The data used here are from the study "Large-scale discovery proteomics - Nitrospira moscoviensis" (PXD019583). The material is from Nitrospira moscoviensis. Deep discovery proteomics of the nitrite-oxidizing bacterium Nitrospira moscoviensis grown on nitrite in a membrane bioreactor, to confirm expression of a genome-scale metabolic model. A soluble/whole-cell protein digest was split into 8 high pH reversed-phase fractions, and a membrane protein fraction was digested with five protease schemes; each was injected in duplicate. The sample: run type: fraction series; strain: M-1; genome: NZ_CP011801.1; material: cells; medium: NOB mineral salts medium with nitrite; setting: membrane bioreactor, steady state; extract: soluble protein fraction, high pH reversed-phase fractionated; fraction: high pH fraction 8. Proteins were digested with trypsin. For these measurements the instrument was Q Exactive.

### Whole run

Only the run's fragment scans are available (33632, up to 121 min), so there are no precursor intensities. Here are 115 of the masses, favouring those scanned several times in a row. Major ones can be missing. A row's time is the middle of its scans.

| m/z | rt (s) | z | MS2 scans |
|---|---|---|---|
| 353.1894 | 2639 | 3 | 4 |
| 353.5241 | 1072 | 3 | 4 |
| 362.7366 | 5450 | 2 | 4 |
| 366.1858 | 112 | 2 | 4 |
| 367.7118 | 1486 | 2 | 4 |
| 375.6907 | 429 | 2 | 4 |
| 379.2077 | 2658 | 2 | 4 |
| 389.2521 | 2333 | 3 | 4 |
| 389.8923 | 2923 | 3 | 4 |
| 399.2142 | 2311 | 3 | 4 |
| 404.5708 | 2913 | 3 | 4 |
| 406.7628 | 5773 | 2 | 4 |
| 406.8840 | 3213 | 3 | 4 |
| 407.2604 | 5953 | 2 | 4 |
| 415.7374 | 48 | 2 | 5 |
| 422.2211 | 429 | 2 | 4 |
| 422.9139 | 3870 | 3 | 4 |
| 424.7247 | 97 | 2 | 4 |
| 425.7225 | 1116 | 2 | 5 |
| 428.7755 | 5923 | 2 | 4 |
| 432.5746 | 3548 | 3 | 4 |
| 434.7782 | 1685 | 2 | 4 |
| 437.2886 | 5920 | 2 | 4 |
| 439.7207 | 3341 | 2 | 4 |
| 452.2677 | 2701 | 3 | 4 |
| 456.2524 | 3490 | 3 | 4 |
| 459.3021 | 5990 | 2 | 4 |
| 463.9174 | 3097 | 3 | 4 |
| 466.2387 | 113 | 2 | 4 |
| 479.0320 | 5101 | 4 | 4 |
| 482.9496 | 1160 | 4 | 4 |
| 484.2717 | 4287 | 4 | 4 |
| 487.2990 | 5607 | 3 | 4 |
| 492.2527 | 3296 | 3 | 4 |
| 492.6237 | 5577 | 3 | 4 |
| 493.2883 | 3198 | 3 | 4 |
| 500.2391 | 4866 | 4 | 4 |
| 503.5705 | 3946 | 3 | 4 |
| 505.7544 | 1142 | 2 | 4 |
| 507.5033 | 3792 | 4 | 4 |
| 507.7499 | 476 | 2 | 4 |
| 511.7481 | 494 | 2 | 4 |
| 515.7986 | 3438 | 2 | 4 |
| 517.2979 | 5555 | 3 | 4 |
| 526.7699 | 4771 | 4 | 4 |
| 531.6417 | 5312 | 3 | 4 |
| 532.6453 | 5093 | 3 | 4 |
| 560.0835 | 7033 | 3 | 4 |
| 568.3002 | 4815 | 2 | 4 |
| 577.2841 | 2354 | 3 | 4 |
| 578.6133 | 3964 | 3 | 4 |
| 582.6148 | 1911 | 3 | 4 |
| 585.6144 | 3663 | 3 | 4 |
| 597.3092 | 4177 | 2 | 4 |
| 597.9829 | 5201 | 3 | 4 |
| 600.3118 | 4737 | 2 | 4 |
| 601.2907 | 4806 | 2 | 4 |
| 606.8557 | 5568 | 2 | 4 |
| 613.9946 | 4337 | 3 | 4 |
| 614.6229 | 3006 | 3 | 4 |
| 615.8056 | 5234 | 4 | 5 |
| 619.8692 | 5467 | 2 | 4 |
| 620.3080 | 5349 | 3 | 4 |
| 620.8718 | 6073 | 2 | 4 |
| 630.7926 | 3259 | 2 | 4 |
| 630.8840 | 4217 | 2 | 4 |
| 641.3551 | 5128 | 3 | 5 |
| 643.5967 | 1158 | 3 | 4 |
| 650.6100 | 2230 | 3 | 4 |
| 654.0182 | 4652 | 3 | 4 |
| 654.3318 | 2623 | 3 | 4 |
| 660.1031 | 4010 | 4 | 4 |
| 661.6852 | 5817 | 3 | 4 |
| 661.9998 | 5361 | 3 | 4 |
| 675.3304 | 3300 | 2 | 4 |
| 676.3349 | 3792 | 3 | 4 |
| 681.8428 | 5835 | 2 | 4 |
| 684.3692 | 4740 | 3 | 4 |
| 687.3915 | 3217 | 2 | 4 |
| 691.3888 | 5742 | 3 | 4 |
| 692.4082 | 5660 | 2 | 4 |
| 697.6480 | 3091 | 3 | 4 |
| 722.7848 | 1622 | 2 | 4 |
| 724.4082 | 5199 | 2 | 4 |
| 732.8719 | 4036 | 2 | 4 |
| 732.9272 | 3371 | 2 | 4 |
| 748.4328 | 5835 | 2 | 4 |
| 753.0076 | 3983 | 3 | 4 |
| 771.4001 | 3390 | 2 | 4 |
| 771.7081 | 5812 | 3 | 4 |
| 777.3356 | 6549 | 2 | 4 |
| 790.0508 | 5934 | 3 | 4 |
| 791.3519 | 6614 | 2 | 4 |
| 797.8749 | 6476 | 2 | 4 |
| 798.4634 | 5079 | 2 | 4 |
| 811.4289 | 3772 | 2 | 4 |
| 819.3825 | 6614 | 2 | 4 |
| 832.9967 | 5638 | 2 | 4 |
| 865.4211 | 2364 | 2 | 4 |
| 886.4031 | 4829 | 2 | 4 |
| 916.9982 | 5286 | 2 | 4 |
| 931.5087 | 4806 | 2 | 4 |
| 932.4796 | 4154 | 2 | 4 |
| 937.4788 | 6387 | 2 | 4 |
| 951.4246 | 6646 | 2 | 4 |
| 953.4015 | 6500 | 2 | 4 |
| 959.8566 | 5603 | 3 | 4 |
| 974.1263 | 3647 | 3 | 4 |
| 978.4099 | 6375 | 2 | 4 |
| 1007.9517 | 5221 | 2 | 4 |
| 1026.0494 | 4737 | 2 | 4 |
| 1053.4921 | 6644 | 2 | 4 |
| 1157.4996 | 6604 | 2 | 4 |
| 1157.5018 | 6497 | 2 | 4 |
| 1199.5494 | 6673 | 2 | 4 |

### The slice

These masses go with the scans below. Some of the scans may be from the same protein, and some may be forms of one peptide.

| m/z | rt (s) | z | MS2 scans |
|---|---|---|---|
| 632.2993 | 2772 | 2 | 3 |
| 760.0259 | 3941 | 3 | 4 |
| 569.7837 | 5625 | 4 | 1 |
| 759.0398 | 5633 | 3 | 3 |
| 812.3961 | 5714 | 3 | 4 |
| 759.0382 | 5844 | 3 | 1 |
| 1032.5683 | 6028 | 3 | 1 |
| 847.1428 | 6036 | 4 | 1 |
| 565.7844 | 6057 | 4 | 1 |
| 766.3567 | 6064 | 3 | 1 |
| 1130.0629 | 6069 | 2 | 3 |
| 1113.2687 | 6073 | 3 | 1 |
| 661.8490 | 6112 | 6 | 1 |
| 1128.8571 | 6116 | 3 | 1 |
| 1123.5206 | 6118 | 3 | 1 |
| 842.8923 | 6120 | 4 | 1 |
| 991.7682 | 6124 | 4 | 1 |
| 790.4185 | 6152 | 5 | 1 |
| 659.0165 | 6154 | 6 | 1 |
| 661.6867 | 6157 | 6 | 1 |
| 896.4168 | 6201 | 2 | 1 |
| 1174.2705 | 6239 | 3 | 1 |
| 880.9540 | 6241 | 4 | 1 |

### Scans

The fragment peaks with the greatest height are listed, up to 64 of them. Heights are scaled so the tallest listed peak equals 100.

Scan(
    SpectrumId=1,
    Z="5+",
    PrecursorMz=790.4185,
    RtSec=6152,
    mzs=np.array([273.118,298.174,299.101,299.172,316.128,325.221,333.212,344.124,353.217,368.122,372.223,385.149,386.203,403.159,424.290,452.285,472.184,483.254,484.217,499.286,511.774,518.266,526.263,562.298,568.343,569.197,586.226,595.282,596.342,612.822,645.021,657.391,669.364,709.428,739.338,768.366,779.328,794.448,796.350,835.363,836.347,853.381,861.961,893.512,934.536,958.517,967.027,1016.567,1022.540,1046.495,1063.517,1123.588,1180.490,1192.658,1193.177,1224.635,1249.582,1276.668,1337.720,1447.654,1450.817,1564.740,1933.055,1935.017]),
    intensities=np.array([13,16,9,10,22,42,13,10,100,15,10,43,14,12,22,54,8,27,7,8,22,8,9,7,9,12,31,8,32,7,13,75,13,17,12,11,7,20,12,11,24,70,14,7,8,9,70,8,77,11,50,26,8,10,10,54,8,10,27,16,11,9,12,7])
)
Top candidate: GPIPMDGANPIWESVPGVVVPLSGQLITTPMHPNISVK
Certainty: 0.90
Also possible: nothing close
Protein: Putative Nitrite oxidoreductase, membrane subunit (NITMOv2_3624, A0A0K2GGE5)
Fragment assignments:
- 273.118: int. SGQ
- 298.174: int. PLS
- 299.172: int. GQL
- 316.128: int. WE
- 333.212: y3
- 344.124: int. PMD
- 353.217: int. VPGV
- 385.149: int. WES-H2O
- 386.203: int. LSGQ
- 403.159: int. WES
- 452.285: int. PGVVV
- 472.184: int. PMDGA
- 483.254: int. PLSGQ
- 511.774: y9 2+
- 526.263: int. PIWE
- 562.298: y10 2+
- 586.226: int. PMDGAN
- 596.342: int. PLSGQL
- 612.822: y11 2+
- 645.021: y18 3+
- 657.391: y6
- 669.364: y12 2+
- 739.338: b8
- 794.448: y7
- 853.381: b9
- 861.961: y16 2+
- 958.517: y18-NH3 2+
- 967.027: y18 2+
- 1016.567: y19 2+
- 1022.540: y9
- 1046.495: b11-NH3
- 1063.517: b11
- 1123.588: y10
- 1192.658: y23 2+
- 1224.635: y11
- 1337.720: y12
- 1447.654: b14-H2O
- 1564.740: b15
- 1933.055: y18

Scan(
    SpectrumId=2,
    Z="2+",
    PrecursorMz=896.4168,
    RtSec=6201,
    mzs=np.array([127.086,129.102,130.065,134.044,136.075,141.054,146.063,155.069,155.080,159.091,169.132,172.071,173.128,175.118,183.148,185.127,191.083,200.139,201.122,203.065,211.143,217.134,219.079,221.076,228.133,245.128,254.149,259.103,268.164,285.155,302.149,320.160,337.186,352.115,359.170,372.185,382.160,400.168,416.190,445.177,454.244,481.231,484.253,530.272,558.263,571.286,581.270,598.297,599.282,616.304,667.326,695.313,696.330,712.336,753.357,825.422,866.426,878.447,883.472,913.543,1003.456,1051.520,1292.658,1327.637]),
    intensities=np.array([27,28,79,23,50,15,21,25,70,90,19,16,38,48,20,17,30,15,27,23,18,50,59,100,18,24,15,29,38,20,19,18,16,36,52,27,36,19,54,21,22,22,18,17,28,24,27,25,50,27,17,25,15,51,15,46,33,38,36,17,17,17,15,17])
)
Top candidate: SLGPFNPGIWSGNIMSD
Certainty: 0.90
Also possible: nothing close
Protein: Putative Nitrite oxidoreductase, membrane subunit (NITMOv2_3624, A0A0K2GGE5)
Fragment assignments:
- 134.044: y1
- 159.091: Imm-W
- 173.128: a2
- 201.122: b2
- 203.065: y2-H2O
- 221.076: y2
- 259.103: int. SGN
- 268.164: int. LGP
- 285.155: int. GNI
- 302.149: int. GPF
- 337.186: b4-H2O
- 352.115: y3
- 359.170: int. PFN
- 372.185: int. SGNI
- 416.190: int. GPFN
- 454.244: int. PGIW
- 484.253: b5-H2O
- 598.297: b6-H2O
- 599.282: b6-NH3
- 616.304: b6
- 696.330: b7-NH3
- 753.357: b8-NH3
- 883.472: b9
- 1327.637: b13

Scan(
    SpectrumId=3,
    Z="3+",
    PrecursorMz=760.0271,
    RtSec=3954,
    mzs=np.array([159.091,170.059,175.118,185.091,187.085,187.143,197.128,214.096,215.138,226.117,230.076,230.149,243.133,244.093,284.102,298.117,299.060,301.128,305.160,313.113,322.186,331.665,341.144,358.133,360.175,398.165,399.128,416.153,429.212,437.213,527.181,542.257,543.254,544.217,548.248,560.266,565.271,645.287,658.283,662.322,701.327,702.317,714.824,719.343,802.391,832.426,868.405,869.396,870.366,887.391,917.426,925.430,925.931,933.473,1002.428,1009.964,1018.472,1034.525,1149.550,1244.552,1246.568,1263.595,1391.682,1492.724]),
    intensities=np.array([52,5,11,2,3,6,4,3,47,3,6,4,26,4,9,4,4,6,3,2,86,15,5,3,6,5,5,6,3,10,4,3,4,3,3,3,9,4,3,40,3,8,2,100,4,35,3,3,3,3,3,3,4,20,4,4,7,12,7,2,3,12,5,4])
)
Top candidate: LEWNDQTKNDTTIGPQDFR
Certainty: 0.99
Also possible: nothing close
Protein: Putative Nitrite oxidoreductase, membrane subunit (NITMOv2_3624, A0A0K2GGE5)
Fragment assignments:
- 159.091: Imm-W
- 175.118: y1
- 215.138: a2
- 226.117: int. PQ
- 230.076: int. ND
- 230.149: int. TK
- 243.133: b2
- 244.093: int. DQ
- 301.128: int. WN
- 305.160: y2-NH3
- 322.186: y2
- 331.665: y5 2+
- 341.144: int. PQD
- 358.133: int. NDQ
- 360.175: y6 2+
- 398.165: int. GPQD
- 416.153: int. WND
- 429.212: b3
- 437.213: y3
- 543.254: b4
- 548.248: y4-NH3
- 565.271: y4
- 658.283: b5
- 662.322: y5
- 701.327: y6-H2O
- 702.317: y6-NH3
- 714.824: b12-H2O 2+
- 719.343: y6
- 802.391: y14-NH3 2+
- 832.426: y7
- 868.405: y15 2+
- 870.366: b7-NH3
- 887.391: b7
- 925.430: y16 2+
- 925.931: y16 2+ isotope
- 933.473: y8
- 1009.964: y17-NH3 2+
- 1018.472: y17 2+
- 1034.525: y9
- 1149.550: y10
- 1244.552: b10
- 1246.568: y11-NH3
- 1263.595: y11
- 1391.682: y12
- 1492.724: y13

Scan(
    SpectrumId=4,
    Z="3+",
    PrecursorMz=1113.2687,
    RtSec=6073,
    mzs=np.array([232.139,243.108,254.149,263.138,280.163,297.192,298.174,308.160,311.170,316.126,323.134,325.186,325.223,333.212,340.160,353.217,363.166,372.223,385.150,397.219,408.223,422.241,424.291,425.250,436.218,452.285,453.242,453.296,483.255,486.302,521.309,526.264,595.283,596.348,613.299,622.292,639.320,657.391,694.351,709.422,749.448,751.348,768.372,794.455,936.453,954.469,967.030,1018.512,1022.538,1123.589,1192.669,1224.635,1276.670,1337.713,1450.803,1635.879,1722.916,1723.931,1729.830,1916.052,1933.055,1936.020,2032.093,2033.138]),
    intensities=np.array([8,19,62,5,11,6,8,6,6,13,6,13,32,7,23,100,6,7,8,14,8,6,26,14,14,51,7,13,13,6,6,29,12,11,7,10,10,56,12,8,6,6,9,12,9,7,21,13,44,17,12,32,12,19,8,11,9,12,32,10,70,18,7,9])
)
Relative to scan 1, the neutral mass is about 610.27 Da lighter. The peaks in common include that scan's y7, y9, y10, y11, y12, y18, y18 2+ and y23 2+. Shifted by that mass: scan 1's b9 to 243.108 (b3 here), b11 to 453.242 (b5 here), b15 to 954.469 (b9 here).
Top candidate: GANPIWESVPGVVVPLSGQLITTPMHPNISVK
Certainty: 0.99
Also possible: nothing close
Protein: Putative Nitrite oxidoreductase, membrane subunit (NITMOv2_3624, A0A0K2GGE5)
Fragment assignments:
- 243.108: b3
- 254.149: int. VPG
- 280.163: int. PLS-H2O
- 298.174: int. PLS
- 316.126: int. WE
- 323.134: b4-NH3
- 325.186: int. NPI
- 333.212: y3
- 340.160: b4
- 353.217: int. VPGV
- 397.219: int. PIW
- 425.250: a5
- 436.218: b5-NH3
- 452.285: int. PGVVV
- 453.242: b5
- 483.255: int. PLSGQ
- 526.264: int. PIWE
- 613.299: int. PIWES
- 622.292: b6-NH3
- 639.320: b6
- 657.391: y6
- 751.348: b7-NH3
- 768.372: b7
- 794.455: y7
- 936.453: b9-H2O
- 954.469: b9
- 967.030: y18 2+
- 1022.538: y9
- 1123.589: y10
- 1192.669: y23 2+
- 1224.635: y11
- 1337.713: y12
- 1450.803: y13
- 1635.879: y15
- 1722.916: y16
- 1723.931: y16 isotope
- 1933.055: y18
- 2032.093: y19

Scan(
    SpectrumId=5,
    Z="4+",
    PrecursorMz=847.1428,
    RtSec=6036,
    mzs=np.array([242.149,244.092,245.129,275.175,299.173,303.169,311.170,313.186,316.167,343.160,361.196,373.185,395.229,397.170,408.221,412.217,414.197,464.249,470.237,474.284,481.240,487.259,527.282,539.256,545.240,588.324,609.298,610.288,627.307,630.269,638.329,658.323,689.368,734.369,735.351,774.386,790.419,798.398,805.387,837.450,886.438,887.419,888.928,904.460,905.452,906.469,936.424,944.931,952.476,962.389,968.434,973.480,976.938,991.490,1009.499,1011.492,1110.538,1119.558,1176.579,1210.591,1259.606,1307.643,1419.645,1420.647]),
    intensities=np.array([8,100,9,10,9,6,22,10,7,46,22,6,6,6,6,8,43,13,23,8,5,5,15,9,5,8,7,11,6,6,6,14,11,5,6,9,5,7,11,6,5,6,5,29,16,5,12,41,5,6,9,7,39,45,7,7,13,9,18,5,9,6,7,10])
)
Top candidate: DQVAIMFPVNTSGAPPFQC[Carbamidomethyl]M[Oxidation]GQSGGTTNIWR isolated at M+2
Certainty: 0.90
Also possible: DQVAIMFPVN[Deamidated]TSGAPPFQC[Carbamidomethyl]M[Oxidation]GQSGGTTNIWR isolated at M+1 (prob. 0.05)
The extra dalton could be deamidation or an isotope peak.
Protein: Putative Nitrite oxidoreductase, membrane subunit (NITMOv2_3624, A0A0K2GGE5)
Fragment assignments, assuming the first:
- 244.092: b2
- 245.129: int. IM
- 299.173: int. QVA
- 311.170: int. PVN
- 316.167: int. AIM
- 343.160: b3
- 361.196: y2
- 373.185: int. PFQ
- 397.170: b4-NH3
- 412.217: int. PVNT
- 414.197: b4
- 470.237: int. PPFQ
- 474.284: y3
- 527.282: b5
- 588.324: y4
- 630.269: int. PPFQC[Carbamidomethyl]
- 658.323: b6
- 689.368: y5
- 790.419: y6
- 805.387: b7
- 886.438: y8-H2O
- 904.460: y8
- 968.434: y17-NH3 2+
- 973.480: y9-H2O
- 976.938: y17 2+
- 991.490: y9
- 1119.558: y10
- 1176.579: y11
- 1259.606: y12-CH4SO
- 1419.645: y13-CH4SO
- 1420.647: y26-NH3 2+

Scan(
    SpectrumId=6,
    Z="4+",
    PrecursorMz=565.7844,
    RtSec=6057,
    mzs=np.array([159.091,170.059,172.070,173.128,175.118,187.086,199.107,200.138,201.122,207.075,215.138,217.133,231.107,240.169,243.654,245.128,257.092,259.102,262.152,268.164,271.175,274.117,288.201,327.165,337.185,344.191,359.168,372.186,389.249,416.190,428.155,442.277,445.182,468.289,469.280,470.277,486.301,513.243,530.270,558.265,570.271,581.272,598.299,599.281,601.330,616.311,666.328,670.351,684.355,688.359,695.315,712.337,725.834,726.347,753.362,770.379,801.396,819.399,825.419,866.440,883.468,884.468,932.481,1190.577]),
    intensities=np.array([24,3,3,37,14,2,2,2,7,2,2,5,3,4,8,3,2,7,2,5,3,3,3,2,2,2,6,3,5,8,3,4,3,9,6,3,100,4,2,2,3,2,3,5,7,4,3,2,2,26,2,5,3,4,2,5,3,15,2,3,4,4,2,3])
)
Top candidate: SLGPFNPGIWSGNIMSDPTLR isolated at M+1
Certainty: 0.99
Also possible: nothing close
Protein: Putative Nitrite oxidoreductase, membrane subunit (NITMOv2_3624, A0A0K2GGE5)
Fragment assignments:
- 159.091: Imm-W
- 172.070: int. GN
- 173.128: a2
- 175.118: y1
- 199.107: int. PT
- 201.122: b2
- 215.138: int. TL
- 217.133: int. PF-CO
- 243.654: y4 2+
- 245.128: int. PF
- 259.102: int. SGN
- 268.164: int. LGP
- 271.175: y2-NH3
- 274.117: int. WS
- 288.201: y2
- 337.185: b4-H2O
- 359.168: int. PFN
- 372.186: int. SGNI
- 389.249: y3
- 416.190: int. GPFN
- 445.182: int. WSGN
- 468.289: y4-H2O
- 486.301: y4
- 513.243: int. PFNPG
- 598.299: b6-H2O
- 599.281: b6-NH3
- 601.330: y5
- 616.311: b6
- 670.351: y6-H2O
- 688.359: y6
- 770.379: b8
- 819.399: y7
- 866.440: b9-NH3
- 883.468: b9
- 884.468: b9 isotope
- 932.481: y8
- 1190.577: y11

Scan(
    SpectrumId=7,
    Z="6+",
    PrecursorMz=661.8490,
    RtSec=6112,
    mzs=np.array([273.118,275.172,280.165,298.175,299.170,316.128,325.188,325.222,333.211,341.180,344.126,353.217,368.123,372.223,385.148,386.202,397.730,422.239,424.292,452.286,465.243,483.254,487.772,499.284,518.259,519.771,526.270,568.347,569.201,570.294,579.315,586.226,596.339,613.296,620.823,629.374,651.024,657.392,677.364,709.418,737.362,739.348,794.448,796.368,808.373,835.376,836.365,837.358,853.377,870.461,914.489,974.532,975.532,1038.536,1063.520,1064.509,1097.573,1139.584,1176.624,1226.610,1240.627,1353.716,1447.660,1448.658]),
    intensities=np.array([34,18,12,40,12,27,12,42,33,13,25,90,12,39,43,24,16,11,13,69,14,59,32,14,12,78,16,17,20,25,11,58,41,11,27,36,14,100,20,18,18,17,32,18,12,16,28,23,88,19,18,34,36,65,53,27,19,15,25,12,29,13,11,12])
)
Top candidate: GPIPMDGANPIWESVPGVVVPLSGQLITTPM[Oxidation]HPNISVK isolated at M+2
Certainty: 0.45
Also possible: GPIPMDGANPIWESVPGVVVPLSGQ[Deamidated]LITTPM[Oxidation]HPNISVK isolated at M+1 (prob. 0.45)
The extra dalton could be deamidation or an isotope peak.
Protein: Putative Nitrite oxidoreductase, membrane subunit (NITMOv2_3624, A0A0K2GGE5)
Fragment assignments, assuming the first:
- 273.118: int. SGQ
- 280.165: int. PLS-H2O
- 298.175: int. PLS
- 299.170: int. GQL
- 325.188: int. NPI
- 333.211: y3
- 341.180: int. SVPG
- 344.126: int. PMD
- 353.217: int. VPGV
- 386.202: int. LSGQ
- 397.730: y7 2+
- 452.286: int. PGVVV
- 483.254: int. PLSGQ
- 487.772: y9-CH4SO 2+
- 519.771: y9 2+
- 570.294: y10 2+
- 586.226: int. PMDGAN
- 596.339: int. PLSGQL
- 613.296: int. PIWES
- 620.823: y11 2+
- 657.392: y6
- 677.364: y12 2+
- 739.348: b8
- 794.448: y7
- 835.376: b9-H2O
- 836.365: b9-NH3
- 853.377: b9
- 974.532: y9-CH4SO
- 975.532: y9-CH4SO isotope
- 1038.536: y9
- 1063.520: b11
- 1139.584: y10
- 1240.627: y11
- 1353.716: y12
- 1447.660: b14-H2O
- 1448.658: b14-NH3

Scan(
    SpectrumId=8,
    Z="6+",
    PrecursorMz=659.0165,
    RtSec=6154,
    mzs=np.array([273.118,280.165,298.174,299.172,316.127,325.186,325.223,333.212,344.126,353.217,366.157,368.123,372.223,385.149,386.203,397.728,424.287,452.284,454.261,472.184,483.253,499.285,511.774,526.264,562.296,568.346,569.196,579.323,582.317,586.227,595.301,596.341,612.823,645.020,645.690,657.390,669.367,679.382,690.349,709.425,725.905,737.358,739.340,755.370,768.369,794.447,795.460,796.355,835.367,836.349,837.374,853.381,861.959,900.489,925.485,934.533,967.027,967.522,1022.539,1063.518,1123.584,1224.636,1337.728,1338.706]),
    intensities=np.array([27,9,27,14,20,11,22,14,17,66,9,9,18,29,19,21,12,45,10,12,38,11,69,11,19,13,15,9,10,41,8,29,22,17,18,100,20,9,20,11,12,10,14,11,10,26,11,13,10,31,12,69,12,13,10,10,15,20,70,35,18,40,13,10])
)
Top candidate: GPIPMDGANPIWESVPGVVVPLSGQLITTPMHPNISVK isolated at M+1
Certainty: 0.90
Also possible: nothing close
Protein: Putative Nitrite oxidoreductase, membrane subunit (NITMOv2_3624, A0A0K2GGE5)
Fragment assignments:
- 273.118: int. SGQ
- 280.165: int. PLS-H2O
- 298.174: int. PLS
- 299.172: int. GQL
- 316.127: int. WE
- 325.186: int. NPI
- 333.212: y3
- 344.126: int. PMD
- 353.217: int. VPGV
- 366.157: int. PMH
- 386.203: int. LSGQ
- 397.728: y7 2+
- 452.284: int. PGVVV
- 472.184: int. PMDGA
- 483.253: int. PLSGQ
- 511.774: y9 2+
- 526.264: int. PIWE
- 562.296: y10 2+
- 586.227: int. PMDGAN
- 596.341: int. PLSGQL
- 612.823: y11 2+
- 645.020: y18 3+
- 657.390: y6
- 669.367: y12 2+
- 725.905: y13 2+
- 739.340: b8
- 794.447: y7
- 835.367: b9-H2O
- 836.349: b9-NH3
- 853.381: b9
- 861.959: y16 2+
- 900.489: y26 3+
- 925.485: y8
- 967.027: y18 2+
- 967.522: y18 2+ isotope
- 1022.539: y9
- 1063.518: b11
- 1123.584: y10
- 1224.636: y11
- 1337.728: y12

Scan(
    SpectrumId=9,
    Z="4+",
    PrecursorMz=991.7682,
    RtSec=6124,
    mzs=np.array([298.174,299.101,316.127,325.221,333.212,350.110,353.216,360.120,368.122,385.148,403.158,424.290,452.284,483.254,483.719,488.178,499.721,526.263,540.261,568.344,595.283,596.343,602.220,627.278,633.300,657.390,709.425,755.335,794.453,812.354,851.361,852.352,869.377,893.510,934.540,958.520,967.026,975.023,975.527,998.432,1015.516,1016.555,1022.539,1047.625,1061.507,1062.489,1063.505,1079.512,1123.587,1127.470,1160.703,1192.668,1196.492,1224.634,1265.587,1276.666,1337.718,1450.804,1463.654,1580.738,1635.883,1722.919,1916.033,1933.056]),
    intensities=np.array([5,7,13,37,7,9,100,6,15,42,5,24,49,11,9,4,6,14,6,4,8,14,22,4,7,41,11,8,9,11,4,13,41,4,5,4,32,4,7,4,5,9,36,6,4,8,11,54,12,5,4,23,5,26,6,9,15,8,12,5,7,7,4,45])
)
Against scan 1, the neutral mass is about 15.99 Da heavier. Shared peaks include that scan's y9, y10, y11, y12, y18, y18 2+, y19 2+ and y23 2+. Moved by the same mass: that scan's b8 to 755.335, b9 to 869.377, b11 to 1079.512, b15 to 1580.738.
Top candidate: GPIPM[Oxidation]DGANPIWESVPGVVVPLSGQLITTPMHPNISVK
Certainty: 0.90
Also possible: nothing close
Protein: Putative Nitrite oxidoreductase, membrane subunit (NITMOv2_3624, A0A0K2GGE5)
Fragment assignments:
- 298.174: int. PLS
- 316.127: int. WE
- 333.212: y3
- 353.216: int. VPGV
- 360.120: int. PM[Oxidation]D
- 385.148: int. WES-H2O
- 403.158: int. WES
- 452.284: int. PGVVV
- 483.254: int. PLSGQ
- 488.178: int. PM[Oxidation]DGA
- 526.263: int. PIWE
- 602.220: int. PM[Oxidation]DGAN
- 627.278: b6
- 657.390: y6
- 755.335: b8
- 794.453: y7
- 851.361: b9-H2O
- 852.352: b9-NH3
- 869.377: b9
- 958.520: y18-NH3 2+
- 967.026: y18 2+
- 1015.516: b11-CH4SO
- 1016.555: y19 2+
- 1022.539: y9
- 1061.507: b11-H2O
- 1062.489: b11-NH3
- 1079.512: b11
- 1123.587: y10
- 1192.668: y23 2+
- 1224.634: y11
- 1265.587: b12
- 1337.718: y12
- 1450.804: y13
- 1463.654: b14-H2O
- 1580.738: b15
- 1635.883: y15
- 1722.919: y16
- 1916.033: y18-NH3
- 1933.056: y18

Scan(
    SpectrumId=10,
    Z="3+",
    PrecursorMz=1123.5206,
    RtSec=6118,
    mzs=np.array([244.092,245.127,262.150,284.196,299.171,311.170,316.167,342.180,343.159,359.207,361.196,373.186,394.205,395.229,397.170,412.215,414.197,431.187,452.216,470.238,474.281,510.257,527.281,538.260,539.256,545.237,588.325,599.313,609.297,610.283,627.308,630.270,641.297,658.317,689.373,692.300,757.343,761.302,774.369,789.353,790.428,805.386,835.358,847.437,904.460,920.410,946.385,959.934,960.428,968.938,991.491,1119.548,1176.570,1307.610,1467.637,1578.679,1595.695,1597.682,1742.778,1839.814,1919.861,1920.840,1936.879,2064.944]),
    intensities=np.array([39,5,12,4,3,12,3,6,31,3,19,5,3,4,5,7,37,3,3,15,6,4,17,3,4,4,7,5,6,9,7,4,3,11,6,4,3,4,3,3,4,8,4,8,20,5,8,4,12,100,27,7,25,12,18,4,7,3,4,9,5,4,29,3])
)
Top candidate: DQVAIMFPVNTSGAPPFQC[Carbamidomethyl]MGQSGGTTNIWR isolated at M+1
Certainty: 0.80
Also possible: DQVAIMFPVN[Deamidated]TSGAPPFQC[Carbamidomethyl]MGQSGGTTNIWR (prob. 0.15)
The extra dalton could be deamidation or an isotope peak.
Protein: Putative Nitrite oxidoreductase, membrane subunit (NITMOv2_3624, A0A0K2GGE5)
Fragment assignments, assuming the first:
- 244.092: b2
- 245.127: int. FP
- 284.196: int. VAI
- 299.171: int. QVA
- 311.170: int. PVN
- 316.167: int. AIM
- 342.180: int. PPF
- 343.159: b3
- 361.196: y2
- 373.186: int. PFQ
- 397.170: b4-NH3
- 412.215: int. PVNT
- 414.197: b4
- 470.238: int. PPFQ
- 474.281: y3
- 510.257: b5-NH3
- 527.281: b5
- 588.325: y4
- 630.270: int. PPFQC[Carbamidomethyl]
- 641.297: b6-NH3
- 658.317: b6
- 689.373: y5
- 761.302: int. PPFQC[Carbamidomethyl]M
- 789.353: y14-H2O 2+
- 805.386: b7
- 847.437: y7
- 904.460: y8
- 920.410: y16 2+
- 959.934: y17-H2O 2+
- 960.428: y17-NH3 2+
- 968.938: y17 2+
- 991.491: y9
- 1119.548: y10
- 1176.570: y11
- 1307.610: y12
- 1467.637: y13
- 1578.679: y14-NH3
- 1595.695: y14
- 1742.778: y15
- 1839.814: y16
- 1919.861: y17-NH3
- 1936.879: y17
- 2064.944: y19

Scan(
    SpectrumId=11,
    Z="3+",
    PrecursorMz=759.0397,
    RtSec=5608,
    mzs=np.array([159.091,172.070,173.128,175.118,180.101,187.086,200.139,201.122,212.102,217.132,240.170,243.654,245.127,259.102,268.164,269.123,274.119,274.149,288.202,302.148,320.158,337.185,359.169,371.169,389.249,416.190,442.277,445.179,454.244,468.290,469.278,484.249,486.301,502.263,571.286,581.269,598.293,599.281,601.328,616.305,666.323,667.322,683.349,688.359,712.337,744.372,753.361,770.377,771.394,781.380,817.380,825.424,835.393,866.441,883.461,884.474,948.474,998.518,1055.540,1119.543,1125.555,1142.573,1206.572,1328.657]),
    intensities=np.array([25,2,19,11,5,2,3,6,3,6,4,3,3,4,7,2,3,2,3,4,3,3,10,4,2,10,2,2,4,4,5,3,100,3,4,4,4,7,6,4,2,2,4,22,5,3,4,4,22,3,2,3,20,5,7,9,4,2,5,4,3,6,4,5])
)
Relative to scan 2, this peptide measures about 483.28 Da heavier. The peaks in common include that scan's b2, b6 and b9. Shifted by that mass: scan 2's y3 to 835.393 (y7 here).
Top candidate: SLGPFNPGIWSGNIM[Oxidation]SDPTLR
Certainty: 0.99
Also possible: nothing close
Protein: Putative Nitrite oxidoreductase, membrane subunit (NITMOv2_3624, A0A0K2GGE5)
Fragment assignments:
- 159.091: Imm-W
- 172.070: int. GN
- 173.128: a2
- 175.118: y1
- 201.122: b2
- 212.102: int. NP
- 217.132: int. PF-CO
- 243.654: y4 2+
- 245.127: int. PF
- 259.102: int. SGN
- 268.164: int. LGP
- 269.123: int. NPG
- 274.119: int. WS
- 288.202: y2
- 302.148: int. GPF
- 337.185: b4-H2O
- 359.169: int. PFN
- 389.249: y3
- 416.190: int. GPFN
- 445.179: int. WSGN
- 454.244: int. PGIW
- 468.290: y4-H2O
- 469.278: y4-NH3
- 484.249: b5-H2O
- 486.301: y4
- 502.263: b5
- 598.293: b6-H2O
- 599.281: b6-NH3
- 601.328: y5
- 616.305: b6
- 688.359: y6
- 744.372: y13-H2O 2+
- 770.377: b8
- 771.394: y7-CH4SO
- 817.380: y7-H2O
- 835.393: y7
- 866.441: b9-NH3
- 883.461: b9
- 884.474: y8-CH4SO
- 948.474: y8
- 998.518: y9-CH4SO
- 1055.540: y10-CH4SO
- 1119.543: y10
- 1142.573: y11-CH4SO
- 1206.572: y11
- 1328.657: y12-CH4SO

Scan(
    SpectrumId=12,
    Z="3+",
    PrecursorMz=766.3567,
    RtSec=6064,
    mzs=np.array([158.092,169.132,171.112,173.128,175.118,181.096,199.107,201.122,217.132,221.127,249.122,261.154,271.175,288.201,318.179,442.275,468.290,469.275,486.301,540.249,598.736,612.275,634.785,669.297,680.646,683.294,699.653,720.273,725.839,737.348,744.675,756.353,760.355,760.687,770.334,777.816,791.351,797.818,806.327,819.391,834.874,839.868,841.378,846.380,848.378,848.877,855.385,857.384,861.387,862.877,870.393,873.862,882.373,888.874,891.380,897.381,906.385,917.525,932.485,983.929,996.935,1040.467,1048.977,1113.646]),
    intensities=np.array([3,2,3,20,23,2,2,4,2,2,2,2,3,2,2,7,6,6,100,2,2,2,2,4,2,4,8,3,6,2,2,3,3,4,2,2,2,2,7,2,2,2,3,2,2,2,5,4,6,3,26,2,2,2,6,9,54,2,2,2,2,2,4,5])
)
Top candidate: not identified

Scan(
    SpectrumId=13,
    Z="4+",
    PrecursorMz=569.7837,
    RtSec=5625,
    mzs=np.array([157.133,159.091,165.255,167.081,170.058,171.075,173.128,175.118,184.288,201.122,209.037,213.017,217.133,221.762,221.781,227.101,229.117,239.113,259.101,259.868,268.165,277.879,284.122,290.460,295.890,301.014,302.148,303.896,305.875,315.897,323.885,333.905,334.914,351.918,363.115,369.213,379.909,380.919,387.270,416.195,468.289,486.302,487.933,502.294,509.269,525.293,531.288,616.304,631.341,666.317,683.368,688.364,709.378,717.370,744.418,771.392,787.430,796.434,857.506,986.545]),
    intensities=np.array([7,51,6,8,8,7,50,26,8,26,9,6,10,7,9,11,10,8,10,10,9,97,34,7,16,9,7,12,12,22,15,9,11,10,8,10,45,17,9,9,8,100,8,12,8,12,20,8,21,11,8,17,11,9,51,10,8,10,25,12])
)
Top candidate: SLGPFNPGIWSGNIM[Oxidation]SDPTLR isolated at M+1
Certainty: 0.75
Also possible: nothing close
Protein: Putative Nitrite oxidoreductase, membrane subunit (NITMOv2_3624, A0A0K2GGE5), if the peptide is right
Fragment assignments:
- 159.091: Imm-W
- 173.128: a2
- 175.118: y1
- 201.122: b2
- 259.101: int. SGN
- 268.165: int. LGP
- 302.148: int. GPF
- 468.289: y4-H2O
- 486.302: y4
- 616.304: b6
- 688.364: y6
- 771.392: y7-CH4SO

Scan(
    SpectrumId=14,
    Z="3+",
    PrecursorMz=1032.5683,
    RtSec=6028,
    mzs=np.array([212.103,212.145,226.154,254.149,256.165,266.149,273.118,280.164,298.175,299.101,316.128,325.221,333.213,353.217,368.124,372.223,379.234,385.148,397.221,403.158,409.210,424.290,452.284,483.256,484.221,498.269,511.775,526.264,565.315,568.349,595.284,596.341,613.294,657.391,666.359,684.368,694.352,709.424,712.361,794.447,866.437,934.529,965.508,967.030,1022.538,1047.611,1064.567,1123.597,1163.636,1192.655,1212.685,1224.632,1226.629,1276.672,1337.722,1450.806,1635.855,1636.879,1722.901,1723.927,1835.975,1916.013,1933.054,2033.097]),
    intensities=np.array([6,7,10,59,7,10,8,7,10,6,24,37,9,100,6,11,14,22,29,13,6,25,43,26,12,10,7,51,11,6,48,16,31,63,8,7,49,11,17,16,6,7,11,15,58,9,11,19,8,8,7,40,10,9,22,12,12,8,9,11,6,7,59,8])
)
Compared with scan 4, the neutral mass is about 242.10 Da lighter. The peaks in common include scan 4's y11, y12, y13, y15, y16, y18, y18 2+ and y23 2+. Shifted by that mass: that scan's b6 to 397.221 (b3 here), b7 to 526.264 (b4 here), b9 to 712.361 (b6 here).
Top candidate: PIWESVPGVVVPLSGQLITTPMHPNISVK
Certainty: 0.99
Also possible: nothing close
Protein: Putative Nitrite oxidoreductase, membrane subunit (NITMOv2_3624, A0A0K2GGE5)
Fragment assignments:
- 212.103: int. PN
- 254.149: int. VPG
- 256.165: int. GVV
- 273.118: int. SGQ
- 280.164: int. PLS-H2O
- 298.175: int. PLS
- 316.128: int. WE
- 333.213: y3
- 353.217: int. VPGV
- 385.148: int. WES-H2O
- 397.221: b3
- 403.158: int. WES
- 452.284: int. PGVVV
- 483.256: int. PLSGQ
- 498.269: a4
- 511.775: y9 2+
- 526.264: b4
- 595.284: b5-H2O
- 596.341: int. PLSGQL
- 613.294: b5
- 657.391: y6
- 684.368: a6
- 694.352: b6-H2O
- 712.361: b6
- 794.447: y7
- 866.437: b8
- 965.508: b9
- 967.030: y18 2+
- 1022.538: y9
- 1064.567: b10
- 1123.597: y10
- 1163.636: b11
- 1192.655: y23 2+
- 1224.632: y11
- 1337.722: y12
- 1450.806: y13
- 1635.855: y15
- 1722.901: y16
- 1835.975: y17
- 1916.013: y18-NH3
- 1933.054: y18

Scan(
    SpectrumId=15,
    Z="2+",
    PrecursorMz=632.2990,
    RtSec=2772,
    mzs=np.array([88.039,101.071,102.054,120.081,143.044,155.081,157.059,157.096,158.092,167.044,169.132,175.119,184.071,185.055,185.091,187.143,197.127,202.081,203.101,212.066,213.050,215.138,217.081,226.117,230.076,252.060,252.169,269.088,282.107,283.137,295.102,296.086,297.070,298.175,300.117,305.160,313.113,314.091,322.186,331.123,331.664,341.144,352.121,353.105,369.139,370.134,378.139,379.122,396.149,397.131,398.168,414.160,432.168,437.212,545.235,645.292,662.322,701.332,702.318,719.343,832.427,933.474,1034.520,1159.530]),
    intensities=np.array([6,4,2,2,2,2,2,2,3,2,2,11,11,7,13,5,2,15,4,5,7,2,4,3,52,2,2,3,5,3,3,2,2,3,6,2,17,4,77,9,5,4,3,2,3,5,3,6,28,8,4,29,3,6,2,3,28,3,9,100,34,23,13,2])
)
Relative to scan 3, the neutral mass is about 1014.48 Da lighter. Recurring here: scan 3's y2, y3, y5, y5 2+, y6, y7, y8 and y9. Moved by the same mass: that scan's b10 to 230.076 (b2 here).
Top candidate: NDTTIGPQDFR
Certainty: 0.99
Also possible: nothing close
Protein: Putative Nitrite oxidoreductase, membrane subunit (NITMOv2_3624, A0A0K2GGE5)
Fragment assignments:
- 88.039: Imm-D
- 101.071: Imm-Q
- 120.081: Imm-F
- 155.081: int. GP
- 158.092: y1-NH3
- 175.119: y1
- 185.091: int. TT-H2O
- 187.143: int. TI-CO
- 197.127: int. TI-H2O
- 202.081: a2
- 203.101: int. TT
- 212.066: b2-H2O
- 213.050: b2-NH3
- 215.138: int. TI
- 217.081: int. DT
- 226.117: int. PQ
- 230.076: b2
- 283.137: int. GPQ
- 305.160: y2-NH3
- 313.113: b3-H2O
- 322.186: y2
- 331.123: b3
- 331.664: y5 2+
- 341.144: int. PQD
- 414.160: b4-H2O
- 432.168: b4
- 437.212: y3
- 645.292: y5-NH3
- 662.322: y5
- 701.332: y6-H2O
- 702.318: y6-NH3
- 719.343: y6
- 832.427: y7
- 933.474: y8
- 1034.520: y9

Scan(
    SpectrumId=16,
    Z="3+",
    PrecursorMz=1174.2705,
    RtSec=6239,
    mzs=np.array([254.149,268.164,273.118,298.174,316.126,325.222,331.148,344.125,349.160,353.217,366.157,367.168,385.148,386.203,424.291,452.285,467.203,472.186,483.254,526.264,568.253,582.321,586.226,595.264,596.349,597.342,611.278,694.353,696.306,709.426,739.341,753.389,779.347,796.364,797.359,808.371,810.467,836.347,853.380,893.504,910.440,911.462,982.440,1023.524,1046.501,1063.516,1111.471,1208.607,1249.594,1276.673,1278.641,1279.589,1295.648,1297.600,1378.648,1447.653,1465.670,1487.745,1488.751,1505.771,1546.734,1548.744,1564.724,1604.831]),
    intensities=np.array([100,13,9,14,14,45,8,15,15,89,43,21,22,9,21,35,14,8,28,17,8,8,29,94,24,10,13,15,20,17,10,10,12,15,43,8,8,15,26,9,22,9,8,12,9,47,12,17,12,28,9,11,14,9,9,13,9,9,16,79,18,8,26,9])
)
Relative to scan 1, the neutral mass is about 427.27 Da lighter. The peaks in common include scan 1's b8, b9, b11 and b15. Moved by the same mass: scan 1's y9 to 595.264 (y5 here), y10 to 696.306 (y6 here), y11 to 797.359 (y7 here), y12 to 910.440 (y8 here), y18 to 1505.771 (y14 here).
Top candidate: GPIPMDGANPIWESVPGVVVPLSGQLITTPMHPN
Certainty: 0.99
Also possible: nothing close
Protein: Putative Nitrite oxidoreductase, membrane subunit (NITMOv2_3624, A0A0K2GGE5)
Fragment assignments:
- 254.149: int. VPG
- 268.164: b3
- 273.118: int. SGQ
- 298.174: int. PLS
- 316.126: int. WE
- 344.125: int. PMD
- 349.160: y3-H2O
- 353.217: int. VPGV
- 366.157: int. PMH
- 367.168: y3
- 386.203: int. LSGQ
- 452.285: int. PGVVV
- 467.203: int. TPMH
- 472.186: int. PMDGA
- 483.254: int. PLSGQ
- 526.264: int. PIWE
- 586.226: int. PMDGAN
- 595.264: y5
- 611.278: b6
- 696.306: y6
- 739.341: b8
- 753.389: y14 2+
- 779.347: y7-H2O
- 797.359: y7
- 836.347: b9-NH3
- 853.380: b9
- 910.440: y8
- 1023.524: y9
- 1046.501: b11-NH3
- 1063.516: b11
- 1208.607: y11
- 1249.594: b12
- 1295.648: y12
- 1378.648: b13
- 1447.653: b14-H2O
- 1465.670: b14
- 1487.745: y14-H2O
- 1488.751: y14-NH3
- 1505.771: y14
- 1546.734: b15-H2O
- 1564.724: b15
- 1604.831: y15

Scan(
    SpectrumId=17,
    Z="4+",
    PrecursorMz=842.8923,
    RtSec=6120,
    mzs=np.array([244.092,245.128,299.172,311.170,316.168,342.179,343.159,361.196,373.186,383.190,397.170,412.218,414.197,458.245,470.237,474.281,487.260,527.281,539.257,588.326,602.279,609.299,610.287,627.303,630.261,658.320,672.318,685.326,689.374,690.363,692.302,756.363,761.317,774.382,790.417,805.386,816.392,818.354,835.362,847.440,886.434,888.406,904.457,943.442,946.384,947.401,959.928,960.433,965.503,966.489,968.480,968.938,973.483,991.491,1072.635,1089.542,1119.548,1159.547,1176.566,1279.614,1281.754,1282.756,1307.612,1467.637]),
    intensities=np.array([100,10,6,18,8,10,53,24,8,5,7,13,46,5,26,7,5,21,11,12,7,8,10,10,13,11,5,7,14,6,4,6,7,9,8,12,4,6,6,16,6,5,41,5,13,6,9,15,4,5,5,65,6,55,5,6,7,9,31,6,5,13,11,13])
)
Top candidate: DQVAIMFPVNTSGAPPFQC[Carbamidomethyl]MGQSGGTTNIWR isolated at M+1
Certainty: 0.80
Also possible: DQVAIMFPVN[Deamidated]TSGAPPFQC[Carbamidomethyl]MGQSGGTTNIWR (prob. 0.15)
The extra dalton could be deamidation or an isotope peak.
Protein: Putative Nitrite oxidoreductase, membrane subunit (NITMOv2_3624, A0A0K2GGE5)
Fragment assignments, assuming the first:
- 244.092: b2
- 245.128: int. IM
- 299.172: int. QVA
- 311.170: int. PVN
- 316.168: int. AIM
- 342.179: int. PPF
- 343.159: b3
- 361.196: y2
- 373.186: int. PFQ
- 397.170: b4-NH3
- 412.218: int. PVNT
- 414.197: b4
- 470.237: int. PPFQ
- 474.281: y3
- 527.281: b5
- 588.326: y4
- 658.320: b6
- 689.374: y5
- 790.417: y6
- 805.386: b7
- 847.440: y7
- 904.457: y8
- 959.928: y17-H2O 2+
- 960.433: y17-NH3 2+
- 968.938: y17 2+
- 973.483: y9-H2O
- 991.491: y9
- 1119.548: y10
- 1159.547: y11-NH3
- 1176.566: y11
- 1307.612: y12
- 1467.637: y13

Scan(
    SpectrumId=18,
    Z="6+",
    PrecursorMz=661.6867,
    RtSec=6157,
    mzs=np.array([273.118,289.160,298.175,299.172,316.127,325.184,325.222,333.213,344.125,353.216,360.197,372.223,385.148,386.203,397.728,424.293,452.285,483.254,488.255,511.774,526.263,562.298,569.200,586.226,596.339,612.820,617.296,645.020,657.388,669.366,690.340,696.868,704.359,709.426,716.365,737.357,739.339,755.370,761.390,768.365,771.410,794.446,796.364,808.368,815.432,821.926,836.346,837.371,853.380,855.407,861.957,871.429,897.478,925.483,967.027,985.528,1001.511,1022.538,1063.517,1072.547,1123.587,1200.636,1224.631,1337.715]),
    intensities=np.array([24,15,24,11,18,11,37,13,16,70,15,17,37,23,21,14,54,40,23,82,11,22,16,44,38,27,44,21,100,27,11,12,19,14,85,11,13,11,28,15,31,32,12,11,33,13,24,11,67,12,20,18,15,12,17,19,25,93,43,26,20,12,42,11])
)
Top candidate: GPIPMDGANPIW[Oxidation]ESVPGVVVPLSGQLITTPMHPNISVK isolated at M+1
Certainty: 0.50
Also possible: GPIPMDGANPIWESVP[Oxidation]GVVVPLSGQLITTPMHPNISVK isolated at M+1 (prob. 0.40)
The doubt is over which residue is modified.
Protein: Putative Nitrite oxidoreductase, membrane subunit (NITMOv2_3624, A0A0K2GGE5)
Fragment assignments, assuming the first:
- 273.118: int. SGQ
- 298.175: int. PLS
- 299.172: int. GQL
- 325.184: int. NPI
- 333.213: y3
- 344.125: int. PMD
- 353.216: int. VPGV
- 386.203: int. LSGQ
- 397.728: y7 2+
- 452.285: int. PGVVV
- 483.254: int. PLSGQ
- 511.774: y9 2+
- 562.298: y10 2+
- 586.226: int. PMDGAN
- 596.339: int. PLSGQL
- 612.820: y11 2+
- 645.020: y18 3+
- 657.388: y6
- 669.366: y12 2+
- 739.339: b8
- 794.446: y7
- 853.380: b9
- 861.957: y16 2+
- 925.483: y8
- 967.027: y18 2+
- 1022.538: y9
- 1063.517: b11
- 1123.587: y10
- 1224.631: y11
- 1337.715: y12

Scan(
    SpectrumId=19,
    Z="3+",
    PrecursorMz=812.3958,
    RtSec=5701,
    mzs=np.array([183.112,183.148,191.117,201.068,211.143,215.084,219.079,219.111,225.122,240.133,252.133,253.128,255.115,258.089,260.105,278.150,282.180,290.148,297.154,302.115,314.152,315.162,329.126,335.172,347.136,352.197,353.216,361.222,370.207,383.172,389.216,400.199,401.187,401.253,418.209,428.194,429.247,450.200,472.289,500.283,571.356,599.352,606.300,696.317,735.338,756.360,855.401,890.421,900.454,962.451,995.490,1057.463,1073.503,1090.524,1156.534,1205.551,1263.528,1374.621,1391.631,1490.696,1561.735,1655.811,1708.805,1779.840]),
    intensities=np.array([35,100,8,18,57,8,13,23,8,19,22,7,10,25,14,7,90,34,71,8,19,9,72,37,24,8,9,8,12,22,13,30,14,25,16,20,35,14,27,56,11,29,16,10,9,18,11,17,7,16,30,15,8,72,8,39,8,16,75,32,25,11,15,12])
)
Top candidate: AGMSVPIAFAVWDGANIERN[Deamidated]GMK
Certainty: 0.98
Also possible: nothing close
Protein: Putative Nitrite oxidoreductase, membrane subunit (NITMOv2_3624, A0A0K2GGE5)
Fragment assignments:
- 260.105: b3
- 278.150: y2
- 282.180: int. PIA
- 290.148: int. AFA
- 329.126: b4-H2O
- 335.172: y3
- 347.136: b4
- 389.216: int. AFAV
- 428.194: b5-H2O
- 429.247: int. PIAF
- 450.200: y4
- 500.283: int. PIAFA
- 599.352: int. PIAFAV
- 606.300: y5
- 696.317: y12 2+
- 735.338: y6
- 890.421: y16 2+
- 995.490: y18 2+
- 1073.503: y10-NH3
- 1090.524: y10
- 1205.551: y11
- 1391.631: y12
- 1490.696: y13
- 1561.735: y14
- 1708.805: y15
- 1779.840: y16

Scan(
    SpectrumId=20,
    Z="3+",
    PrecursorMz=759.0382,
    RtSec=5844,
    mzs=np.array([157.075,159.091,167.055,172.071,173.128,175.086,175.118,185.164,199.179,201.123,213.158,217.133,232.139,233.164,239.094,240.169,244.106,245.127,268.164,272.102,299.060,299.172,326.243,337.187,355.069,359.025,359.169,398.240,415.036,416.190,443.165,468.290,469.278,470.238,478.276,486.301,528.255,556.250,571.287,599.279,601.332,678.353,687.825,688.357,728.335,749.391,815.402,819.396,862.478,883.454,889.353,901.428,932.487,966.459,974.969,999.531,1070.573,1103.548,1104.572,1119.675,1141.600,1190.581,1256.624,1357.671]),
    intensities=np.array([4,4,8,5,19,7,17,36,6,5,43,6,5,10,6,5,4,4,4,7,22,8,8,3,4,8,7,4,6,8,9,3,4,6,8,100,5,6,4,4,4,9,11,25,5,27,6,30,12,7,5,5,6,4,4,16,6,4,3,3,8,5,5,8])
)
The same precursor as scan 11, but 4 min later. A modification may sit on another residue here, which would move the fragments between the two sites. Recurring here: scan 11's b2, b9, y1, y4, y5 and y6.
Top candidate: SLGPFNPGIW[Oxidation]SGNIMSDPTLR
Certainty: 0.70
Also possible: SLGPFNP[Oxidation]GIWSGNIMSDPTLR (prob. 0.30)
The doubt is over which residue is modified.
Protein: Putative Nitrite oxidoreductase, membrane subunit (NITMOv2_3624, A0A0K2GGE5)
Fragment assignments, assuming the first:
- 159.091: Imm-W
- 173.128: a2
- 175.118: y1
- 201.123: b2
- 268.164: int. LGP
- 337.187: b4-H2O
- 359.169: int. PFN
- 416.190: int. GPFN
- 468.290: y4-H2O
- 469.278: y4-NH3
- 470.238: int. PGIW[Oxidation]
- 486.301: y4
- 599.279: b6-NH3
- 601.332: y5
- 687.825: y12-H2O 2+
- 688.357: y6
- 819.396: y7
- 883.454: b9
- 932.487: y8
- 1103.548: y10
- 1190.581: y11

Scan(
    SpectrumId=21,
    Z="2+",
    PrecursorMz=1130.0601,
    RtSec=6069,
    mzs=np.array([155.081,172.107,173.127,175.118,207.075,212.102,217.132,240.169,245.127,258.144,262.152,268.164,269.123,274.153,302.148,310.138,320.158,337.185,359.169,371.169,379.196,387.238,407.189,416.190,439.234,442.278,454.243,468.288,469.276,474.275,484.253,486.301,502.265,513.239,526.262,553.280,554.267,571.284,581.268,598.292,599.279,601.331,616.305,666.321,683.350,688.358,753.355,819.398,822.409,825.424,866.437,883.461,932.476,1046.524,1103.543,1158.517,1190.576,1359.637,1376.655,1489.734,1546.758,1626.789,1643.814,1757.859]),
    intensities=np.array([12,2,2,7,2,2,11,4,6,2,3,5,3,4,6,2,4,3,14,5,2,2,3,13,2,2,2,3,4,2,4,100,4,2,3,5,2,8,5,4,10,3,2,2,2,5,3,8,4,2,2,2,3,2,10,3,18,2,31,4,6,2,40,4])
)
Relative to scan 11, the neutral mass is about 15.99 Da lighter. The peaks in common include scan 11's b5, b6, b9, y1, y4, y5 and y6. Shifted by that mass: scan 11's y7 to 819.398, y8 to 932.476, y10 to 1103.543, y11 to 1190.576.
Top candidate: SLGPFNPGIWSGNIMSDPTLR
Certainty: 0.99
Also possible: nothing close
Protein: Putative Nitrite oxidoreductase, membrane subunit (NITMOv2_3624, A0A0K2GGE5)
Fragment assignments:
- 155.081: int. GP
- 173.127: a2
- 175.118: y1
- 212.102: int. NP
- 217.132: int. PF-CO
- 245.127: int. PF
- 258.144: b3
- 268.164: int. LGP
- 269.123: int. NPG
- 302.148: int. GPF
- 337.185: b4-H2O
- 359.169: int. PFN
- 416.190: int. GPFN
- 454.243: int. PGIW
- 468.288: y4-H2O
- 469.276: y4-NH3
- 484.253: b5-H2O
- 486.301: y4
- 502.265: b5
- 513.239: int. PFNPG
- 598.292: b6-H2O
- 599.279: b6-NH3
- 601.331: y5
- 616.305: b6
- 688.358: y6
- 753.355: b8-NH3
- 819.398: y7
- 822.409: y15 2+
- 866.437: b9-NH3
- 883.461: b9
- 932.476: y8
- 1046.524: y9
- 1103.543: y10
- 1190.576: y11
- 1359.637: y12-NH3
- 1376.655: y12
- 1489.734: y13
- 1546.758: y14
- 1626.789: y15-NH3
- 1643.814: y15
- 1757.859: y16

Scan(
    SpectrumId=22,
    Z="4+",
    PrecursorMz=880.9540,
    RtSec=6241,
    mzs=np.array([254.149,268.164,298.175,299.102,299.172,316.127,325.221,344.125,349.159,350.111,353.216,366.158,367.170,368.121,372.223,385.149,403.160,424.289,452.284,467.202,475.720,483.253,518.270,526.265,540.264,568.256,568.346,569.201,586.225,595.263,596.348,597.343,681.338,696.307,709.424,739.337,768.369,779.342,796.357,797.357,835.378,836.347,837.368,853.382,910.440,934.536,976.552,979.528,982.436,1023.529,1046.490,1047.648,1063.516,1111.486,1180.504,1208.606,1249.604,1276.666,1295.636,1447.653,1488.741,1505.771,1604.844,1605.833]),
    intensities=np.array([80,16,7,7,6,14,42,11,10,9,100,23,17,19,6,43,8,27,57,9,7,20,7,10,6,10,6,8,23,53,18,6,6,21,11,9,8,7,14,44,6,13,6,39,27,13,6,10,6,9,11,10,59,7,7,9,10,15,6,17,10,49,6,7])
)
The same neutral mass as scan 16, in a different charge state and at about the same time. Recurring here: scan 16's y6, y7, y8, y9, y11, y12, y14 and y15.
Top candidate: GPIPMDGANPIWESVPGVVVPLSGQLITTPMHPN
Certainty: 0.90
Also possible: nothing close
Protein: Putative Nitrite oxidoreductase, membrane subunit (NITMOv2_3624, A0A0K2GGE5)
Fragment assignments:
- 254.149: int. VPG
- 268.164: b3
- 298.175: int. PLS
- 299.172: int. GQL
- 344.125: int. PMD
- 349.159: y3-H2O
- 353.216: int. VPGV
- 366.158: int. PMH
- 367.170: y3
- 385.149: int. WES-H2O
- 403.160: int. WES
- 452.284: int. PGVVV
- 467.202: int. TPMH
- 483.253: int. PLSGQ
- 526.265: int. PIWE
- 586.225: int. PMDGAN
- 595.263: y5
- 696.307: y6
- 739.337: b8
- 779.342: y7-H2O
- 797.357: y7
- 835.378: b9-H2O
- 853.382: b9
- 910.440: y8
- 1023.529: y9
- 1046.490: b11-NH3
- 1063.516: b11
- 1208.606: y11
- 1249.604: b12
- 1295.636: y12
- 1447.653: b14-H2O
- 1488.741: y14-NH3
- 1505.771: y14
- 1604.844: y15

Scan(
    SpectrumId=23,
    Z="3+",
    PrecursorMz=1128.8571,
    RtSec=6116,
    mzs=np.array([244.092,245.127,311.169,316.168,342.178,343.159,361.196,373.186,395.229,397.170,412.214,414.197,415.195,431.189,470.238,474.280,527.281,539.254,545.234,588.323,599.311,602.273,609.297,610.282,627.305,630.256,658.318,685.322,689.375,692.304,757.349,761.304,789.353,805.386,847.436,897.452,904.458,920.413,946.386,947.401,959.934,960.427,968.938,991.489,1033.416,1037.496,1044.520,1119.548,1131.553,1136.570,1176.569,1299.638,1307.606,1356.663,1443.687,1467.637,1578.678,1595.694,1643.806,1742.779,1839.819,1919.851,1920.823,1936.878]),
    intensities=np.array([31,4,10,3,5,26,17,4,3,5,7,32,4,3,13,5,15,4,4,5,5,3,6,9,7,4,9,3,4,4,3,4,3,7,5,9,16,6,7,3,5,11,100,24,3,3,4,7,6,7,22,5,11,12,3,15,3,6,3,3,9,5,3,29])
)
Top candidate: DQVAIMFP[Oxidation]VNTSGAPPFQC[Carbamidomethyl]MGQSGGTTNIWR isolated at M+1
Certainty: 0.90
Also possible: DQVAIM[Oxidation]FPVNTSGAPPFQC[Carbamidomethyl]MGQSGGTTNIWR isolated at M+1 (prob. 0.05)
The doubt is over which residue is modified.
Protein: Putative Nitrite oxidoreductase, membrane subunit (NITMOv2_3624, A0A0K2GGE5)
Fragment assignments, assuming the first:
- 244.092: b2
- 245.127: int. PF
- 316.168: int. AIM
- 342.178: int. PPF
- 343.159: b3
- 361.196: y2
- 373.186: int. PFQ
- 397.170: b4-NH3
- 414.197: b4
- 470.238: int. PPFQ
- 474.280: y3
- 527.281: b5
- 588.323: y4
- 658.318: b6
- 689.375: y5
- 761.304: int. PPFQC[Carbamidomethyl]M
- 789.353: y14-H2O 2+
- 805.386: b7
- 847.436: y7
- 904.458: y8
- 920.413: y16 2+
- 959.934: y17-H2O 2+
- 960.427: y17-NH3 2+
- 968.938: y17 2+
- 991.489: y9
- 1119.548: y10
- 1131.553: b10
- 1176.569: y11
- 1307.606: y12
- 1467.637: y13
- 1578.678: y14-NH3
- 1595.694: y14
- 1742.779: y15
- 1839.819: y16
- 1919.851: y17-NH3
- 1936.878: y17

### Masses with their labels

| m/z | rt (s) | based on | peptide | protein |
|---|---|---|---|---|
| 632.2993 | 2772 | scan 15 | NDTTIGPQDFR | Putative Nitrite oxidoreductase, membrane subunit (A0A0K2GGE5) |
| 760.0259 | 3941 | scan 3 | LEWNDQTKNDTTIGPQDFR | Putative Nitrite oxidoreductase, membrane subunit (A0A0K2GGE5) |
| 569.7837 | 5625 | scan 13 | SLGPFNPGIWSGNIM[Oxidation]SDPTLR isolated at M+1 (uncertain) | Putative Nitrite oxidoreductase, membrane subunit (A0A0K2GGE5), if the peptide is right |
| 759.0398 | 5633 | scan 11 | SLGPFNPGIWSGNIM[Oxidation]SDPTLR | Putative Nitrite oxidoreductase, membrane subunit (A0A0K2GGE5) |
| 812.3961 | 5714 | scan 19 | AGMSVPIAFAVWDGANIERN[Deamidated]GMK | Putative Nitrite oxidoreductase, membrane subunit (A0A0K2GGE5) |
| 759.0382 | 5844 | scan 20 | SLGPFNPGIW[Oxidation]SGNIMSDPTLR (site uncertain) | Putative Nitrite oxidoreductase, membrane subunit (A0A0K2GGE5) |
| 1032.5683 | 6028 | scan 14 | PIWESVPGVVVPLSGQLITTPMHPNISVK | Putative Nitrite oxidoreductase, membrane subunit (A0A0K2GGE5) |
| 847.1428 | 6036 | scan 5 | DQVAIMFPVNTSGAPPFQC[Carbamidomethyl]M[Oxidation]GQSGGTTNIWR isolated at M+2 | Putative Nitrite oxidoreductase, membrane subunit (A0A0K2GGE5) |
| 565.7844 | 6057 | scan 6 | SLGPFNPGIWSGNIMSDPTLR isolated at M+1 | Putative Nitrite oxidoreductase, membrane subunit (A0A0K2GGE5) |
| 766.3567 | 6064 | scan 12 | unlabelled | - |
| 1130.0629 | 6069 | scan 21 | SLGPFNPGIWSGNIMSDPTLR | Putative Nitrite oxidoreductase, membrane subunit (A0A0K2GGE5) |
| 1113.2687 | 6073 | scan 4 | GANPIWESVPGVVVPLSGQLITTPMHPNISVK | Putative Nitrite oxidoreductase, membrane subunit (A0A0K2GGE5) |
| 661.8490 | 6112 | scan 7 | GPIPMDGANPIWESVPGVVVPLSGQLITTPM[Oxidation]HPNISVK isolated at M+2 (uncertain) | Putative Nitrite oxidoreductase, membrane subunit (A0A0K2GGE5) |
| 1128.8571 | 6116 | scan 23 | DQVAIMFP[Oxidation]VNTSGAPPFQC[Carbamidomethyl]MGQSGGTTNIWR isolated at M+1 (site uncertain) | Putative Nitrite oxidoreductase, membrane subunit (A0A0K2GGE5) |
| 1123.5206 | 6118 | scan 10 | DQVAIMFPVNTSGAPPFQC[Carbamidomethyl]MGQSGGTTNIWR isolated at M+1 (uncertain) | Putative Nitrite oxidoreductase, membrane subunit (A0A0K2GGE5) |
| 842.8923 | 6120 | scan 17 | DQVAIMFPVNTSGAPPFQC[Carbamidomethyl]MGQSGGTTNIWR isolated at M+1 (uncertain) | Putative Nitrite oxidoreductase, membrane subunit (A0A0K2GGE5) |
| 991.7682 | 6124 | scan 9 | GPIPM[Oxidation]DGANPIWESVPGVVVPLSGQLITTPMHPNISVK | Putative Nitrite oxidoreductase, membrane subunit (A0A0K2GGE5) |
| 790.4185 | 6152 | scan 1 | GPIPMDGANPIWESVPGVVVPLSGQLITTPMHPNISVK | Putative Nitrite oxidoreductase, membrane subunit (A0A0K2GGE5) |
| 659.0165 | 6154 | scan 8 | GPIPMDGANPIWESVPGVVVPLSGQLITTPMHPNISVK isolated at M+1 | Putative Nitrite oxidoreductase, membrane subunit (A0A0K2GGE5) |
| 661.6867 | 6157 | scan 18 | GPIPMDGANPIW[Oxidation]ESVPGVVVPLSGQLITTPMHPNISVK isolated at M+1 (site uncertain) | Putative Nitrite oxidoreductase, membrane subunit (A0A0K2GGE5) |
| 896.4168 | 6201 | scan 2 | SLGPFNPGIWSGNIMSD | Putative Nitrite oxidoreductase, membrane subunit (A0A0K2GGE5) |
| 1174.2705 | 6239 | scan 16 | GPIPMDGANPIWESVPGVVVPLSGQLITTPMHPN | Putative Nitrite oxidoreductase, membrane subunit (A0A0K2GGE5) |
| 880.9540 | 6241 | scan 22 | GPIPMDGANPIWESVPGVVVPLSGQLITTPMHPN | Putative Nitrite oxidoreductase, membrane subunit (A0A0K2GGE5) |

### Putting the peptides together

- Scans 1, 2, 3, 4, 5, 6, 7, 8, 9, 10, 11, 14, 15, 16, 17, 18, 19, 20, 21, 22 and 23: 10 peptides of Putative Nitrite oxidoreductase, membrane subunit (NITMOv2_3624, A0A0K2GGE5). These scans cover residues 48-85, 102-151, 199-219 and 284-306 of its 316 residues. Scan 13 may belong here too.